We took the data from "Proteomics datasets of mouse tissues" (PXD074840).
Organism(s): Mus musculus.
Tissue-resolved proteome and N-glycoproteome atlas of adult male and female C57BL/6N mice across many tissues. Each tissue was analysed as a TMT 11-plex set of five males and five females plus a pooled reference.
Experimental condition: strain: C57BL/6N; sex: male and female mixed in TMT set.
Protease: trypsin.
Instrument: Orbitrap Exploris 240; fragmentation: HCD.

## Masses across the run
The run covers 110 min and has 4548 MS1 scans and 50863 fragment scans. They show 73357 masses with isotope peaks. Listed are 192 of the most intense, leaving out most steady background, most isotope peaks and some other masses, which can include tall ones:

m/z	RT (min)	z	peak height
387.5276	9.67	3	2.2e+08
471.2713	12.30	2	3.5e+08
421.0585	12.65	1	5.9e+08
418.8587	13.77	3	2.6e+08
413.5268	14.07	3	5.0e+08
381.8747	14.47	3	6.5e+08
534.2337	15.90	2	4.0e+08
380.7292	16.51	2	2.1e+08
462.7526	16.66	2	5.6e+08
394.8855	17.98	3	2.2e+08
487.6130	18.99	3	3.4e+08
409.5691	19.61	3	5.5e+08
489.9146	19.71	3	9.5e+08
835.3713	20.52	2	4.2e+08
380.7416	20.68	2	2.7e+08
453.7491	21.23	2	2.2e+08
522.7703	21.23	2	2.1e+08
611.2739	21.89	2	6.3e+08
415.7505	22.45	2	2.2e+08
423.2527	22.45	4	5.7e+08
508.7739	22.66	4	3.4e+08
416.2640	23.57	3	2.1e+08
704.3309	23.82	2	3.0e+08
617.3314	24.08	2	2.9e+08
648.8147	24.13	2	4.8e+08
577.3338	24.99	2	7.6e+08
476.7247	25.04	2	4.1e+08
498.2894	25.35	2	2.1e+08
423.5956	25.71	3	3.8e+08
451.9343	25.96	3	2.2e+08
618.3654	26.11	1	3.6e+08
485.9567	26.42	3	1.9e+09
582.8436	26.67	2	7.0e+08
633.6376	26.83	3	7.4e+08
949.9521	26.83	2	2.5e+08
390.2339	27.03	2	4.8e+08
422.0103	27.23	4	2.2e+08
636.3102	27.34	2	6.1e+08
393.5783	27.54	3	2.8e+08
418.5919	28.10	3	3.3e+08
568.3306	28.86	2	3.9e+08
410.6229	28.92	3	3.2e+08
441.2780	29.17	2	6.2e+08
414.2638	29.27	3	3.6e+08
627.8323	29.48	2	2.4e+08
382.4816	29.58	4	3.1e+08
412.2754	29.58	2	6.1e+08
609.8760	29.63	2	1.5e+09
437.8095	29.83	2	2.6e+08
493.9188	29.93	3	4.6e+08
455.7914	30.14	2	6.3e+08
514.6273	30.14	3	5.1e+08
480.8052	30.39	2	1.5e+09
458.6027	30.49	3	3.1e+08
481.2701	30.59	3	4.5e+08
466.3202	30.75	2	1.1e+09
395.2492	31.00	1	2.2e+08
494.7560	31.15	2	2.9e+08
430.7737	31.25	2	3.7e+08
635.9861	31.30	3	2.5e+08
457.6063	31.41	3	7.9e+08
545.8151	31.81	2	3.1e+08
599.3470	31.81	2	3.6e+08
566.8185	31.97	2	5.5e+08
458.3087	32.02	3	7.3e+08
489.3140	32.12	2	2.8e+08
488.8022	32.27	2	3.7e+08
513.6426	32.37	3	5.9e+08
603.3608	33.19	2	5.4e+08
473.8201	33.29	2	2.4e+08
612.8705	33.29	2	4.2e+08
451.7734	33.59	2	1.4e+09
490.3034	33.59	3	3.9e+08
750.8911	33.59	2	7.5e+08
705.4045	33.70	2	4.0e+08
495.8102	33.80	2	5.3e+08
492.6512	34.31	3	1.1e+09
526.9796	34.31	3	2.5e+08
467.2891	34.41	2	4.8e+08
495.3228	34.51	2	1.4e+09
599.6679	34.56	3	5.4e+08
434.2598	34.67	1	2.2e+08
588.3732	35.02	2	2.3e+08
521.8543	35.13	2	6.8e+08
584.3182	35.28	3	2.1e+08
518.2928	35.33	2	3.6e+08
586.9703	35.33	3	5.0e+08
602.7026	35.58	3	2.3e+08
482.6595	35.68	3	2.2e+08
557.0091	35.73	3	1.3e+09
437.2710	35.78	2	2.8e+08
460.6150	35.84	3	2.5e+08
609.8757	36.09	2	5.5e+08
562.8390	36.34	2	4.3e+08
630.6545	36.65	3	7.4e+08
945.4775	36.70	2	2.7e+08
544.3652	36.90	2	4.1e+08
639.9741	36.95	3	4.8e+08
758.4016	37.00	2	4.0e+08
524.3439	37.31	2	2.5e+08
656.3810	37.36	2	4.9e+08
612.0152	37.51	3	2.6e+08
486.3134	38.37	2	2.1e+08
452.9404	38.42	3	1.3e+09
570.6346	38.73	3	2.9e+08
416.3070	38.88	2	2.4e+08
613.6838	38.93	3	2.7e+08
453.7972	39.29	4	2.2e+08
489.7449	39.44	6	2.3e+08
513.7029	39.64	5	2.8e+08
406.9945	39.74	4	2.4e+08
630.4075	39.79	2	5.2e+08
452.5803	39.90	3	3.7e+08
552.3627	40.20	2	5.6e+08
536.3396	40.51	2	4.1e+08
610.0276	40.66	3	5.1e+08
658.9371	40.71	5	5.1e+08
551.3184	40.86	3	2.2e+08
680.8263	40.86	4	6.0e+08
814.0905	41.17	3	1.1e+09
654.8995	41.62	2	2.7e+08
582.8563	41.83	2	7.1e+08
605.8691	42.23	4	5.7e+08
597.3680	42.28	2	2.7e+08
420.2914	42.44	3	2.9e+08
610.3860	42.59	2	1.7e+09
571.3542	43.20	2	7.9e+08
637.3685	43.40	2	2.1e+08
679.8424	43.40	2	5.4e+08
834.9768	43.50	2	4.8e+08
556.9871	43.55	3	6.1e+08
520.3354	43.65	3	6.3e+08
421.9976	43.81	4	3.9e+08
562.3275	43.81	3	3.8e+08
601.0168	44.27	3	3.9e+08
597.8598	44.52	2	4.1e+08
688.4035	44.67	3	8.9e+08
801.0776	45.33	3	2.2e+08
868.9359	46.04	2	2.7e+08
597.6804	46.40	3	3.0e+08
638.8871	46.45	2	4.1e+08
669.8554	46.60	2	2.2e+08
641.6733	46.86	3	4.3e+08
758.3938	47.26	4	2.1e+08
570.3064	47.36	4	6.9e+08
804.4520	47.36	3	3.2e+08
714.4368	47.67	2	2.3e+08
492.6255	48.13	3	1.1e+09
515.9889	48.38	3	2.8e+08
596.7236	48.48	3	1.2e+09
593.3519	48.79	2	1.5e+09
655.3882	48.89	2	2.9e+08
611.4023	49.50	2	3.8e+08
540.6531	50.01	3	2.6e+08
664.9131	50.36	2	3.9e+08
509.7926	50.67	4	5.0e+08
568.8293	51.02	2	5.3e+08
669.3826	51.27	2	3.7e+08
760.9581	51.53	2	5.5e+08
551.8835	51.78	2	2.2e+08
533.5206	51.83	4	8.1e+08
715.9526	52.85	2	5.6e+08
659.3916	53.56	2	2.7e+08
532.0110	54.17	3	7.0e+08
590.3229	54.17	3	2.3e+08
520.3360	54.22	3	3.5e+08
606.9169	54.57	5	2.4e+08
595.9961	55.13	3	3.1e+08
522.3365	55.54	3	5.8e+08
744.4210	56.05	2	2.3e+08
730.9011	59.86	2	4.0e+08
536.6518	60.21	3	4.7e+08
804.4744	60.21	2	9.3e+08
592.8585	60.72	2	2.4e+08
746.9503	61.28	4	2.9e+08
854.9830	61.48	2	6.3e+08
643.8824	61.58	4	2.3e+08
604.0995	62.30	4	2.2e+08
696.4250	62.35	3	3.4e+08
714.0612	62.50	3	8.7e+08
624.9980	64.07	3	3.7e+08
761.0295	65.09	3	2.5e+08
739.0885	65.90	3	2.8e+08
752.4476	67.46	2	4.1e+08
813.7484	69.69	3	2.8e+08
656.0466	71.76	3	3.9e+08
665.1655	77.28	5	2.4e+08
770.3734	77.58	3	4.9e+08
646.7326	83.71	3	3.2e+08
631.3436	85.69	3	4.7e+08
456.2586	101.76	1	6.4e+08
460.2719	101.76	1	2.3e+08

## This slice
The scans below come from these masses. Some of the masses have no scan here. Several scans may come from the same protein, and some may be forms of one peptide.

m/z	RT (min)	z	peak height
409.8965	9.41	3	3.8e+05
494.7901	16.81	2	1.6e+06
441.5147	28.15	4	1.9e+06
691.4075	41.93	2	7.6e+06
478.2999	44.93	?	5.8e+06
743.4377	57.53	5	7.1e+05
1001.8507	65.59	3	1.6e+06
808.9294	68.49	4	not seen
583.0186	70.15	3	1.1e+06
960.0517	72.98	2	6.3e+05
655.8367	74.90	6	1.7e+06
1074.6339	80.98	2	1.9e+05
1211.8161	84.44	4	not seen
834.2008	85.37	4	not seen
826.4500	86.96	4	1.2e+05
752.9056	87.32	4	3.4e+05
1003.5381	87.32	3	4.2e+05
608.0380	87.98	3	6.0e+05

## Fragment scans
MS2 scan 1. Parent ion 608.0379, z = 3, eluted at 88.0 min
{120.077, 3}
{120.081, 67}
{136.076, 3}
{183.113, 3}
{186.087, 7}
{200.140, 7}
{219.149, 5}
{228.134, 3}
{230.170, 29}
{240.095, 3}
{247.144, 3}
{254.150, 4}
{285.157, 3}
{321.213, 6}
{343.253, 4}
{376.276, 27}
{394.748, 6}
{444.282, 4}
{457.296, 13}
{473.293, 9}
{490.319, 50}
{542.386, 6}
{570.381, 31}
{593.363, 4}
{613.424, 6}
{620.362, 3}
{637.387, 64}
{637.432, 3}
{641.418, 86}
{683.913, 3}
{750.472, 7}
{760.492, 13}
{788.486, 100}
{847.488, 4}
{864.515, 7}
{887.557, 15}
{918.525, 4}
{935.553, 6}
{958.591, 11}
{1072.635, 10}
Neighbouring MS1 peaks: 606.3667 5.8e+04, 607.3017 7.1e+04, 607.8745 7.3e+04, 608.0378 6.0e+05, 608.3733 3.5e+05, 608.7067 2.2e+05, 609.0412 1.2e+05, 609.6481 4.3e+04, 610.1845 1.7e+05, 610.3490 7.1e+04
Fragment matches:
376.276 y1
490.319 y2
637.387 y3
750.472 y4
864.515 y5
935.553 y6
343.253 b1
457.296 b2
570.381 b3
641.418 b4
788.486 b5
887.557 b6
958.591 b7
1072.635 b8
473.293 y2-NH3
620.362 y3-NH3
847.488 y5-NH3
918.525 y6-NH3
542.386 a3
613.424 a4
760.492 a5
186.087 internal AN
200.140 internal NL-CO
219.149 internal FV-CO
228.134 internal NL
247.144 internal FV
285.157 internal VAN
120.081 imm. F
230.170 tag ion
Rank 1: (tmt)-LNLAFVANLFNK(tmt) - confident

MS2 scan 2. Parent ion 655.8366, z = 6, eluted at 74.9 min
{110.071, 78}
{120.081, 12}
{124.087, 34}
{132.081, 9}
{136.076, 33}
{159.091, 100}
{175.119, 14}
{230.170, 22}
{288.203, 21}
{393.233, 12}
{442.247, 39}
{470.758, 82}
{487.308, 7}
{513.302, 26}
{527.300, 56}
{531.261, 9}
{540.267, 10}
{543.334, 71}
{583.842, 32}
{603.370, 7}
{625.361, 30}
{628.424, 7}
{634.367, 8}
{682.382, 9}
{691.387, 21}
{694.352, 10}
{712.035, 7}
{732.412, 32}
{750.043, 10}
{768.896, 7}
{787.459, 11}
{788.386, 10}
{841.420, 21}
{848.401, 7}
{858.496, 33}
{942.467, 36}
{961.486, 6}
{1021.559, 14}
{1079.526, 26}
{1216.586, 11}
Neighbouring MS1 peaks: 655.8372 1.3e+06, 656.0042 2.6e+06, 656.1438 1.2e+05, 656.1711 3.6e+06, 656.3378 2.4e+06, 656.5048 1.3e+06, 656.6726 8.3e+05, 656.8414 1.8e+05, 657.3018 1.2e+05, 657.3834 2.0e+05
Fragment matches: none
Rank 1: no confident match

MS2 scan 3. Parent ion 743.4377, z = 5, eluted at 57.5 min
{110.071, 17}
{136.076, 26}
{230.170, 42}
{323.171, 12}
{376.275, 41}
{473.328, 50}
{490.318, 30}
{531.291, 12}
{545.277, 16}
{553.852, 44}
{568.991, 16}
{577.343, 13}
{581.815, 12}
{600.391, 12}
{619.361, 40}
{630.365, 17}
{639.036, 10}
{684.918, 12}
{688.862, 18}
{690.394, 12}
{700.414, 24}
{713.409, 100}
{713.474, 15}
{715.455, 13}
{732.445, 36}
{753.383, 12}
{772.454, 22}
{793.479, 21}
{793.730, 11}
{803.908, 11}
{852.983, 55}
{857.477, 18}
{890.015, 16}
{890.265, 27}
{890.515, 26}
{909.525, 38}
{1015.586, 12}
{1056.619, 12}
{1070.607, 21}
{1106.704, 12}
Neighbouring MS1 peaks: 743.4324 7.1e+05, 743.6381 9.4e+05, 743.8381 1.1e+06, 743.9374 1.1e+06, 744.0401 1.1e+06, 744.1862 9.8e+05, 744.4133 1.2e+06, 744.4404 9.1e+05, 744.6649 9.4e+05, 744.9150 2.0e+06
Fragment matches:
600.391 b4
713.474 b5
852.983 b14^2
568.991 b14^3
909.525 b15^2
639.036 b16^3
690.394 b18^3
1070.607 b19^2
890.015 y15-NH3^2
323.171 internal PPGA
110.071 imm. H
230.170 tag ion
890.515 y15-NH3^2 isotope
Rank 1: (tmt)-GTVIIIANHGDRIDIPPGAVLENK(tmt)IVSGNLR with an M+3 precursor - possible

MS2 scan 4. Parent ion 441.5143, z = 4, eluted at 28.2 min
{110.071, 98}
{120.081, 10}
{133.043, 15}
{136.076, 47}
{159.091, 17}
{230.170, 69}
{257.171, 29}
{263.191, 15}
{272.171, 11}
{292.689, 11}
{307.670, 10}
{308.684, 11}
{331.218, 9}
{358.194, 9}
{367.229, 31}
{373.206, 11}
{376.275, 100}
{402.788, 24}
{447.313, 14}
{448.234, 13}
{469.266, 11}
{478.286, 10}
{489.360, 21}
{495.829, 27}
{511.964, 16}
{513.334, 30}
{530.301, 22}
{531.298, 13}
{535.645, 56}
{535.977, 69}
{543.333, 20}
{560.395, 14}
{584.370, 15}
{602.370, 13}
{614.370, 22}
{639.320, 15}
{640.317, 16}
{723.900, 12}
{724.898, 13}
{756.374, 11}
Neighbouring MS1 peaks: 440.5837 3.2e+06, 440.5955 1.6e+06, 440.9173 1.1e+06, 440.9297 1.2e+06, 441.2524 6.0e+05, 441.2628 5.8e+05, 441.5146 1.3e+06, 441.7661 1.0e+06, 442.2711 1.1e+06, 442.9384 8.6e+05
Fragment matches:
376.275 y1
402.788 y3^2
495.829 y4^2
756.374 b4-NH3
331.218 a1
159.091 imm. W
230.170 tag ion
Rank 1: (tmt)-EREEWAK(tmt)K(tmt) - unlikely

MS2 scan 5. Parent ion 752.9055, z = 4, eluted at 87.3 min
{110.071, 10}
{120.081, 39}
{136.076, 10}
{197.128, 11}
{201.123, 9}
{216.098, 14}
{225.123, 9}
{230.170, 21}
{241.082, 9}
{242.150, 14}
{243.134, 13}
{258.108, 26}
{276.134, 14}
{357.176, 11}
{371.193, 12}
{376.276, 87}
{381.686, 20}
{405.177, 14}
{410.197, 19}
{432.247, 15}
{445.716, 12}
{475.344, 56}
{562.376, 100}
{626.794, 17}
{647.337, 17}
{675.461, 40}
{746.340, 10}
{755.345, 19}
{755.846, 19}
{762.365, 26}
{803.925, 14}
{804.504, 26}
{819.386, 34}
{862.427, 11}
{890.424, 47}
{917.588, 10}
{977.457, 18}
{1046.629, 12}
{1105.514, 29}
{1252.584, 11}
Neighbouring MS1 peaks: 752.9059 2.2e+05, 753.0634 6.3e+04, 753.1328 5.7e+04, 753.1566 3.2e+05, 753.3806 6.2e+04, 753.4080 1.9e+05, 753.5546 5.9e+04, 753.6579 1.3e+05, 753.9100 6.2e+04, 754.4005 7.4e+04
Fragment matches:
376.276 y1
475.344 y2
562.376 y3
675.461 y4
804.504 y5
917.588 y6
1046.629 y7
432.247 b2
647.337 b4
762.365 b5
819.386 b6
890.424 b7
977.457 b8
1105.514 b9
1252.584 b10
862.427 a7
201.123 internal LS
216.098 internal SQ
225.123 internal EL-H2O
242.150 internal LQ
243.134 internal EL
258.108 internal QE
276.134 internal QF
357.176 internal QEV
371.193 internal LQE
405.177 internal FQE
120.081 imm. F
230.170 tag ion
Rank 1: (tmt)-AMSQDGASQFQEVILQELELSVK(tmt) - confident

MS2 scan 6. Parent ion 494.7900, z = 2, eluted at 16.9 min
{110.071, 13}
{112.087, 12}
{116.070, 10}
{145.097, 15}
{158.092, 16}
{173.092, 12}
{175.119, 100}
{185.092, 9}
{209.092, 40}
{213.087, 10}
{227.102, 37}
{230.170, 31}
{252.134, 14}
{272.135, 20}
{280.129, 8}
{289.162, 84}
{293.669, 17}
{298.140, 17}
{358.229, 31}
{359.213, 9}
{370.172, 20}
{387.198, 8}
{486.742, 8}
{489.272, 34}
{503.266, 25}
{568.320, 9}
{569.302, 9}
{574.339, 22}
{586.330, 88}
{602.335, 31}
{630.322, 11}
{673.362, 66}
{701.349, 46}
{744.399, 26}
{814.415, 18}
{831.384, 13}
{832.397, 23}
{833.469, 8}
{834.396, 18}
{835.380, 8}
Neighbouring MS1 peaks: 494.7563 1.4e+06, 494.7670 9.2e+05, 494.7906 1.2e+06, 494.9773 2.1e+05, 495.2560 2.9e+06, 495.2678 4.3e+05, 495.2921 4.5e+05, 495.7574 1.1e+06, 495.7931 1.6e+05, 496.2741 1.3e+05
Fragment matches:
175.119 y1
158.092 y1-NH3
112.087 imm. R-NH3
230.170 tag ion
Rank 1: (tmt)-ALNQGTR - unlikely

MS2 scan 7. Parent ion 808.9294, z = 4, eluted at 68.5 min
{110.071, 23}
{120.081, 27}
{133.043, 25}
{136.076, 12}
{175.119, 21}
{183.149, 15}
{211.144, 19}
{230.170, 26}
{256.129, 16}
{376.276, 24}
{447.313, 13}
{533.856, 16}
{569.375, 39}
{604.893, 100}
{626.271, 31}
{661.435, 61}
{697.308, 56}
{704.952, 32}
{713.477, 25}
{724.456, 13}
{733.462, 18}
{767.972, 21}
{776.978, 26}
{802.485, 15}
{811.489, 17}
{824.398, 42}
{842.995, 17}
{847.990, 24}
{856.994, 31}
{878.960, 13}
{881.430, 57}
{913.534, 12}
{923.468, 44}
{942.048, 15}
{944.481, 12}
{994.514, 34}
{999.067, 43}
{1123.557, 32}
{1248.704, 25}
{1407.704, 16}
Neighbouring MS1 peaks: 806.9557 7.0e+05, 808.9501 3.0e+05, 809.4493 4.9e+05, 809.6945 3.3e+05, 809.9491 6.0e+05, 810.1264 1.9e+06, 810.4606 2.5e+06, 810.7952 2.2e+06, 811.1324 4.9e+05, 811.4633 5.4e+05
Fragment matches:
376.276 y1
878.960 y11^2
944.481 y12^2
824.398 b5
923.468 b6
120.081 imm. F
136.076 imm. Y
230.170 tag ion
Rank 1: (tmt)-TYNTDVPLVLMNSFNTDEDTK(tmt)K(tmt) - possible

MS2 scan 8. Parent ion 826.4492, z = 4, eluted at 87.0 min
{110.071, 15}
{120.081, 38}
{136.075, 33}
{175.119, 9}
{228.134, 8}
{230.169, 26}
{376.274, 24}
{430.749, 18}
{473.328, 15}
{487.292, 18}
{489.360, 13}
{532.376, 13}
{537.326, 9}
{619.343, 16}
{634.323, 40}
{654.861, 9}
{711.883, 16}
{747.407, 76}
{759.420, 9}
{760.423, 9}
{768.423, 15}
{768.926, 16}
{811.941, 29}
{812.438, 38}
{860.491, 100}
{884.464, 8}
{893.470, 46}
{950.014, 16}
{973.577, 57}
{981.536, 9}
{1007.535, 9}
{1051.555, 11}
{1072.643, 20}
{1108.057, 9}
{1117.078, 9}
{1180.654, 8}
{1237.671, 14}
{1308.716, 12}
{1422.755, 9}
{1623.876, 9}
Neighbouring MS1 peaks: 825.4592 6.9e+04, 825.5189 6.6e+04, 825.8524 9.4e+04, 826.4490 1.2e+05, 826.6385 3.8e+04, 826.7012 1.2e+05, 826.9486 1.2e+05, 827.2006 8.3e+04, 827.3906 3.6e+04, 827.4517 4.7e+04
Fragment matches:
175.119 y1
532.376 y2
1180.654 y8
1237.671 y9
619.343 y9^2
1308.716 y10
654.861 y10^2
1422.755 y11
711.883 y11^2
768.423 y12^2
811.941 y13^2
893.470 y14^2
950.014 y15^2
634.323 b4
747.407 b5
860.491 b6
973.577 b7
1072.643 b8
759.420 y12-H2O^2
884.464 y14-H2O^2
228.134 internal NL
136.075 imm. Y
230.169 tag ion
768.926 y12^2 isotope
812.438 y13^2 isotope
Rank 1: (tmt)-TTSDLLLVMSNLYSLNAGSLTMSEK(tmt)R - confident

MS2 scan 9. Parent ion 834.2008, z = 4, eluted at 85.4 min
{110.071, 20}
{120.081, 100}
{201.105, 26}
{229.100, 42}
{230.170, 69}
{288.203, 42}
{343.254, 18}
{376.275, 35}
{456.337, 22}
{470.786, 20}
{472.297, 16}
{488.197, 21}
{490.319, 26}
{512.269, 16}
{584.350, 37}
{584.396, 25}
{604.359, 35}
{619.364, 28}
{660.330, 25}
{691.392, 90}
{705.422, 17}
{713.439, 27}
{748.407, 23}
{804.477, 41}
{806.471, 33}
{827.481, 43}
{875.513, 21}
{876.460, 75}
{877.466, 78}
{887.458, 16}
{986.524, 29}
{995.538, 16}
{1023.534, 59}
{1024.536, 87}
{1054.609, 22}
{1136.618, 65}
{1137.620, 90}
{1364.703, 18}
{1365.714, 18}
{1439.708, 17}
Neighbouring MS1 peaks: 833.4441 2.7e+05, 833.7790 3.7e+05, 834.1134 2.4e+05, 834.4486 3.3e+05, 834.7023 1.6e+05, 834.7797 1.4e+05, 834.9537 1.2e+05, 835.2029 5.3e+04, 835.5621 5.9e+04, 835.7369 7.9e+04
Fragment matches:
288.203 y2
660.330 y6
887.458 y8
986.524 y9
1439.708 y13
343.254 b1
456.337 b2
584.396 b3
713.439 b4
827.481 b5
1054.609 b7
110.071 imm. H
230.170 tag ion
Rank 1: (tmt)-IIQENLNLALNSASAIGC(cam)HVVNIGAEDLR - probable

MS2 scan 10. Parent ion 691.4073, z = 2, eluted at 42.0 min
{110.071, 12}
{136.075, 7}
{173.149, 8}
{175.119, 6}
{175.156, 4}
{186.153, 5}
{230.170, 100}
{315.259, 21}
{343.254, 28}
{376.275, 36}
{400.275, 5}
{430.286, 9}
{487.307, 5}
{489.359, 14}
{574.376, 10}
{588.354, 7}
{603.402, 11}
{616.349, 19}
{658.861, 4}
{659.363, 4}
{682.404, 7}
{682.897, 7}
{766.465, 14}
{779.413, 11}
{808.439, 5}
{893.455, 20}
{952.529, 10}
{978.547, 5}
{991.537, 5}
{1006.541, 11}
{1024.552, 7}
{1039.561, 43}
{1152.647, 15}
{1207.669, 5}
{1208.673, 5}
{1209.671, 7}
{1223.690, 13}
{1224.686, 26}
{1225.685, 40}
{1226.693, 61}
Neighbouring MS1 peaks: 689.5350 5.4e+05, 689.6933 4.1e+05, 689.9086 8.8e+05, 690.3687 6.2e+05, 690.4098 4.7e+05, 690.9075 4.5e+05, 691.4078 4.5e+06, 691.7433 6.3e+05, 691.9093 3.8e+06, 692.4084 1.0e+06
Fragment matches:
376.275 y1
574.376 y3
1039.561 y8
343.254 b1
400.275 b2
808.439 b6
1006.541 b8
315.259 a1
978.547 a8
682.404 prec-H2O^2
682.897 prec-NH3^2
230.170 tag ion
Rank 1: (tmt)-LGFSSSPTK(tmt) - confident

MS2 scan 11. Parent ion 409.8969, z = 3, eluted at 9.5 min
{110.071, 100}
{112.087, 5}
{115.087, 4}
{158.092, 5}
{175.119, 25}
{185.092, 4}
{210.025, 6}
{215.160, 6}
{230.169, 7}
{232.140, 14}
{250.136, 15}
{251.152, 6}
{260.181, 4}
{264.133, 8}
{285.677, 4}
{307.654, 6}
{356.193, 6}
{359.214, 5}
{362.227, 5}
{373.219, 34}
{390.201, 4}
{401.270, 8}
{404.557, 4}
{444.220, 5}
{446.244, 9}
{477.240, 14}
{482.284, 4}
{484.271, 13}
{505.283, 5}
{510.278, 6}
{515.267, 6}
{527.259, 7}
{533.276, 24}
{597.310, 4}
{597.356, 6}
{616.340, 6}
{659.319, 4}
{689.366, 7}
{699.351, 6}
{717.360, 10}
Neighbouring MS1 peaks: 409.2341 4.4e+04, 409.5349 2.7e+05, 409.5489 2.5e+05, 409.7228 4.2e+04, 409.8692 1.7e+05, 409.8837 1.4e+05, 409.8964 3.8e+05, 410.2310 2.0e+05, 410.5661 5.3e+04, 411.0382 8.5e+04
Fragment matches:
175.119 y1
477.240 y5
307.654 y6^2
251.152 b2^2
158.092 y1-NH3
484.271 b2-NH3
597.356 b3-NH3
110.071 imm. H
112.087 imm. R-NH3
230.169 tag ion
Rank 1: (tmt)-RDLHGTGSR - confident
Further peaks fit a co-eluting peptide: (tmt)-ESSPSHPTR [z=3] - y3 373.219, b2 446.244, y4 510.278, b3 533.276, y5 597.310, b5 717.360

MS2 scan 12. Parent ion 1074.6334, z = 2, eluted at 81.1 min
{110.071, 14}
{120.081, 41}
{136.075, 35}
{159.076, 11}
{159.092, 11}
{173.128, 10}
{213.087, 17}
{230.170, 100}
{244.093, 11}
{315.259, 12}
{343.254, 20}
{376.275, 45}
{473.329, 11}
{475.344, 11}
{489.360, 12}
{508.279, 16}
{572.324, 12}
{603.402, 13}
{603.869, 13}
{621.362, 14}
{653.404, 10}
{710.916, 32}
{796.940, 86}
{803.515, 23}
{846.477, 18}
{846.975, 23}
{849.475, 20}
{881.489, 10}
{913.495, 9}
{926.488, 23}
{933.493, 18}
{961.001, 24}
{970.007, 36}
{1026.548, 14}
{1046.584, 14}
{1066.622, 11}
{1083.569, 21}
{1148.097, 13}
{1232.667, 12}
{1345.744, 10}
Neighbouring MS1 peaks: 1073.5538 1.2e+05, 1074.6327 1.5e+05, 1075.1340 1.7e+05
Fragment matches:
376.275 y1
475.344 y2
603.402 y4
803.515 y6
343.254 b1
933.493 b6
1046.584 b7
1232.667 b8
1345.744 b9
315.259 a1
120.081 imm. F
159.092 imm. W
230.170 tag ion
Rank 1: (tmt)-IFNTNNLWISLGAVK(tmt) - confident

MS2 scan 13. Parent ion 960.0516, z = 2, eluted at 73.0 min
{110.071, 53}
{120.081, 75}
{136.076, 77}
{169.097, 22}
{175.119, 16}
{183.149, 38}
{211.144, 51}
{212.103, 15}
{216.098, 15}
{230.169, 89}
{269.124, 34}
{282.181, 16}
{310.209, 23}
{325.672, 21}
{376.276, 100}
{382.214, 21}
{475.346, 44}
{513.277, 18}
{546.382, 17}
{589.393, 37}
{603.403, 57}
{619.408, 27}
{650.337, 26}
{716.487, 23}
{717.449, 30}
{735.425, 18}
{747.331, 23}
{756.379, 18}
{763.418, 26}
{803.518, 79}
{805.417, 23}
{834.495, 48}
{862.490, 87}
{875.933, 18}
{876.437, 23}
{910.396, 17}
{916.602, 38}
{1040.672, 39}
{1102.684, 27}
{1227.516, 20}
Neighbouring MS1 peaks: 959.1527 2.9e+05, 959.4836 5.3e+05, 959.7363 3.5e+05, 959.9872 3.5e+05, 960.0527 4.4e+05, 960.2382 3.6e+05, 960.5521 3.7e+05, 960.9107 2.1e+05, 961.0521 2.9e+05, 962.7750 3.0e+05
Against scan 12, this peptide measures about 229.16 Da lighter. Shared peaks include scan 12's y1, y2, y4 and y6.
Fragment matches:
376.276 y1
475.346 y2
546.382 y3
603.403 y4
716.487 y5
803.518 y6
916.602 y7
1102.684 y8
120.081 imm. F
230.169 tag ion
Rank 1: IFNTNNLWISLGAVK(tmt) - confident

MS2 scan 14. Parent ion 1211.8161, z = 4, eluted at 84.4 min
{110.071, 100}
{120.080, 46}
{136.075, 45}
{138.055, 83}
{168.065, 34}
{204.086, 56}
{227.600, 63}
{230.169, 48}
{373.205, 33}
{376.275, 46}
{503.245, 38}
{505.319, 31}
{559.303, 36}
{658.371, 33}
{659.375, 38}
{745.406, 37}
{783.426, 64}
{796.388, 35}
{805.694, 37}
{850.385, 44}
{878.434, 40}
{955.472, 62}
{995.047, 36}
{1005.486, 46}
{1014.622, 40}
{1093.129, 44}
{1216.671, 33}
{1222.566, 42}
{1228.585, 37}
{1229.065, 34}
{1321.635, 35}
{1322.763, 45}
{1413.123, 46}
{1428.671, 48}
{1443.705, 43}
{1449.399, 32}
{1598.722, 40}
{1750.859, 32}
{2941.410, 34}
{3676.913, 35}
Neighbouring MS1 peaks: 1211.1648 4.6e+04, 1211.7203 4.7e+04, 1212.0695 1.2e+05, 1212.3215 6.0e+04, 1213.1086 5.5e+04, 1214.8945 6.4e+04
Fragment matches:
376.275 y1
505.319 y2
783.426 y4
955.472 y6
1228.585 y8
1428.671 y10
559.303 b3
658.371 b4
745.406 b5
1005.486 b7
1598.722 b12
110.071 imm. H
120.080 imm. F
136.075 imm. Y
230.169 tag ion
Rank 1: (tmt)-SQNVSMESEVYDTPENIVHGSGSQLFDHVAEC(cam)LGDFMEK(tmt) - probable

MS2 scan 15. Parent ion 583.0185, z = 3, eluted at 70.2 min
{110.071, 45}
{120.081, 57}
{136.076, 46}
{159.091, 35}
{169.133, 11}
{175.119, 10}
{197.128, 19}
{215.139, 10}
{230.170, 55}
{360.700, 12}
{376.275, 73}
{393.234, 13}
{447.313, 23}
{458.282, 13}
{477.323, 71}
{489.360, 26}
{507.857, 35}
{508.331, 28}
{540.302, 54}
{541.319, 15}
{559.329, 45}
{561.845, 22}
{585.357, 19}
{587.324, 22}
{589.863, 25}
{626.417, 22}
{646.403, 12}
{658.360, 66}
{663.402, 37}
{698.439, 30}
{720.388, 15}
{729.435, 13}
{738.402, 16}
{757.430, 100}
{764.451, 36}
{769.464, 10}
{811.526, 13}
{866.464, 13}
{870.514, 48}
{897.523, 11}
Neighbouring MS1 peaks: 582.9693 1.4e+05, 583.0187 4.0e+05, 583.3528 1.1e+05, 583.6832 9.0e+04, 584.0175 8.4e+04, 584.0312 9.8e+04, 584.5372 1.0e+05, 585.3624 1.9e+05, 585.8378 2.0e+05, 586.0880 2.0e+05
Fragment matches:
376.275 y1
477.323 y2
663.402 y3
764.451 y4
458.282 b2
587.324 b3
658.360 b4
757.430 b5
870.514 b6
559.329 a3
729.435 a5
197.128 internal IT-H2O
215.139 internal IT
159.091 imm. W
230.170 tag ion
Rank 1: (tmt)-IDEAVLITWTK(tmt) - confident

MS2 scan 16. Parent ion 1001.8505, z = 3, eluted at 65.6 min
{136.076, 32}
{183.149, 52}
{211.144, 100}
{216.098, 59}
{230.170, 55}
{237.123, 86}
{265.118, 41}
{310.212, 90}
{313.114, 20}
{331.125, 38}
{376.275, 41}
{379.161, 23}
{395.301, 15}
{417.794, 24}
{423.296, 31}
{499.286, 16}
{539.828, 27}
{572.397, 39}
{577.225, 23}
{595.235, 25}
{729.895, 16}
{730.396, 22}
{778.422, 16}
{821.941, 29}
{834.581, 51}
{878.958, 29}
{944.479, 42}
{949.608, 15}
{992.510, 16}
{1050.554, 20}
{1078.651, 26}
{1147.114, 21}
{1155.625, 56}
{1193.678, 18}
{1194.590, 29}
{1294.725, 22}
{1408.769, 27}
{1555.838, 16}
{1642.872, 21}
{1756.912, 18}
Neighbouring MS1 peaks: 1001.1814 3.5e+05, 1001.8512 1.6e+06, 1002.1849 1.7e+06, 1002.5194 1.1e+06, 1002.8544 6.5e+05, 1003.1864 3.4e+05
Fragment matches:
376.275 y1
834.581 y3
417.794 y3^2
949.608 y4
1078.651 y5
539.828 y5^2
1193.678 y6
1294.725 y7
1408.769 y8
1555.838 y9
778.422 y9^2
1642.872 y10
821.941 y10^2
1756.912 y11
878.958 y11^2
944.479 y12^2
1050.554 y14^2
1155.625 y16^2
265.118 b2
379.161 b3
595.235 b5
992.510 y13-NH3^2
1147.114 y16-NH3^2
577.225 b5-H2O
237.123 a2
183.149 internal PL-CO
211.144 internal PL
216.098 internal NT
310.212 internal VPL
313.114 internal NTD-H2O
331.125 internal NTD
423.296 internal PLVL
136.076 imm. Y
230.170 tag ion
Rank 1: TYNTDVPLVLMNSFNTDEDTK(tmt)K(tmt) - confident

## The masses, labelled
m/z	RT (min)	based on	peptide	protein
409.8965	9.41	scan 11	(tmt)-RDLHGTGSR	Ahnak2
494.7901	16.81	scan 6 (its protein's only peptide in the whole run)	(tmt)-ALNQGTR (only a guess)	Cdipt, if the peptide is right (rests on one peptide)
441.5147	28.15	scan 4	(tmt)-EREEWAK(tmt)K(tmt) (only a guess)	Uqcrb, if the peptide is right
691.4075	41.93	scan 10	(tmt)-LGFSSSPTK(tmt)	Ahnak2
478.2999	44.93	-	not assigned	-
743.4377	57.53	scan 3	(tmt)-GTVIIIANHGDRIDIPPGAVLENK(tmt)IVSGNLR with an M+3 precursor (uncertain)	Ugp2, if the peptide is right
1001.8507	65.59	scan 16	TYNTDVPLVLMNSFNTDEDTK(tmt)K(tmt)	Ugp2
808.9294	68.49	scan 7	(tmt)-TYNTDVPLVLMNSFNTDEDTK(tmt)K(tmt) (uncertain)	Ugp2, if the peptide is right
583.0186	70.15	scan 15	(tmt)-IDEAVLITWTK(tmt)	Hk1
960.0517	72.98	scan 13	IFNTNNLWISLGAVK(tmt)	Ugp2
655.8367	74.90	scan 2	not assigned	-
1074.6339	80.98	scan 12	(tmt)-IFNTNNLWISLGAVK(tmt)	Ugp2
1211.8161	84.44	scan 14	(tmt)-SQNVSMESEVYDTPENIVHGSGSQLFDHVAEC(cam)LGDFMEK(tmt)	Hk1
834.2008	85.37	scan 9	(tmt)-IIQENLNLALNSASAIGC(cam)HVVNIGAEDLR	Pls3
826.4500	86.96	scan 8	(tmt)-TTSDLLLVMSNLYSLNAGSLTMSEK(tmt)R	Ugp2
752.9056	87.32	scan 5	(tmt)-AMSQDGASQFQEVILQELELSVK(tmt)	Ugp2
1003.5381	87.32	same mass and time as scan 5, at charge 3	(tmt)-AMSQDGASQFQEVILQELELSVK(tmt)	Ugp2
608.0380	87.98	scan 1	(tmt)-LNLAFVANLFNK(tmt)	Pls3

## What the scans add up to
- Scans 1 and 9: 2 peptides of Plastin-3 (Pls3, Q99K51). These scans cover residues 192-220 and 365-376 of its 630 residues.
- Scans 5, 8, 12, 13 and 16: 4 peptides of UTP--glucose-1-phosphate uridylyltransferase (Ugp2, Q91ZJ5). These scans cover residues 11-33, 152-173, 326-340 and 397-422 of its 508 residues. Scans 3 and 7 may belong here too.
- Scans 10 and 11: 2 peptides of AHNAK nucleoprotein 2 (Ahnak2, A0A7N9VR94). These scans cover residues 3005-3013 and 3412-3420 of its 3501 residues.
- Scans 14 and 15: 2 peptides of Hexokinase-1 (Hk1, P17710). These scans cover residues 158-196 and 219-229 of its 974 residues.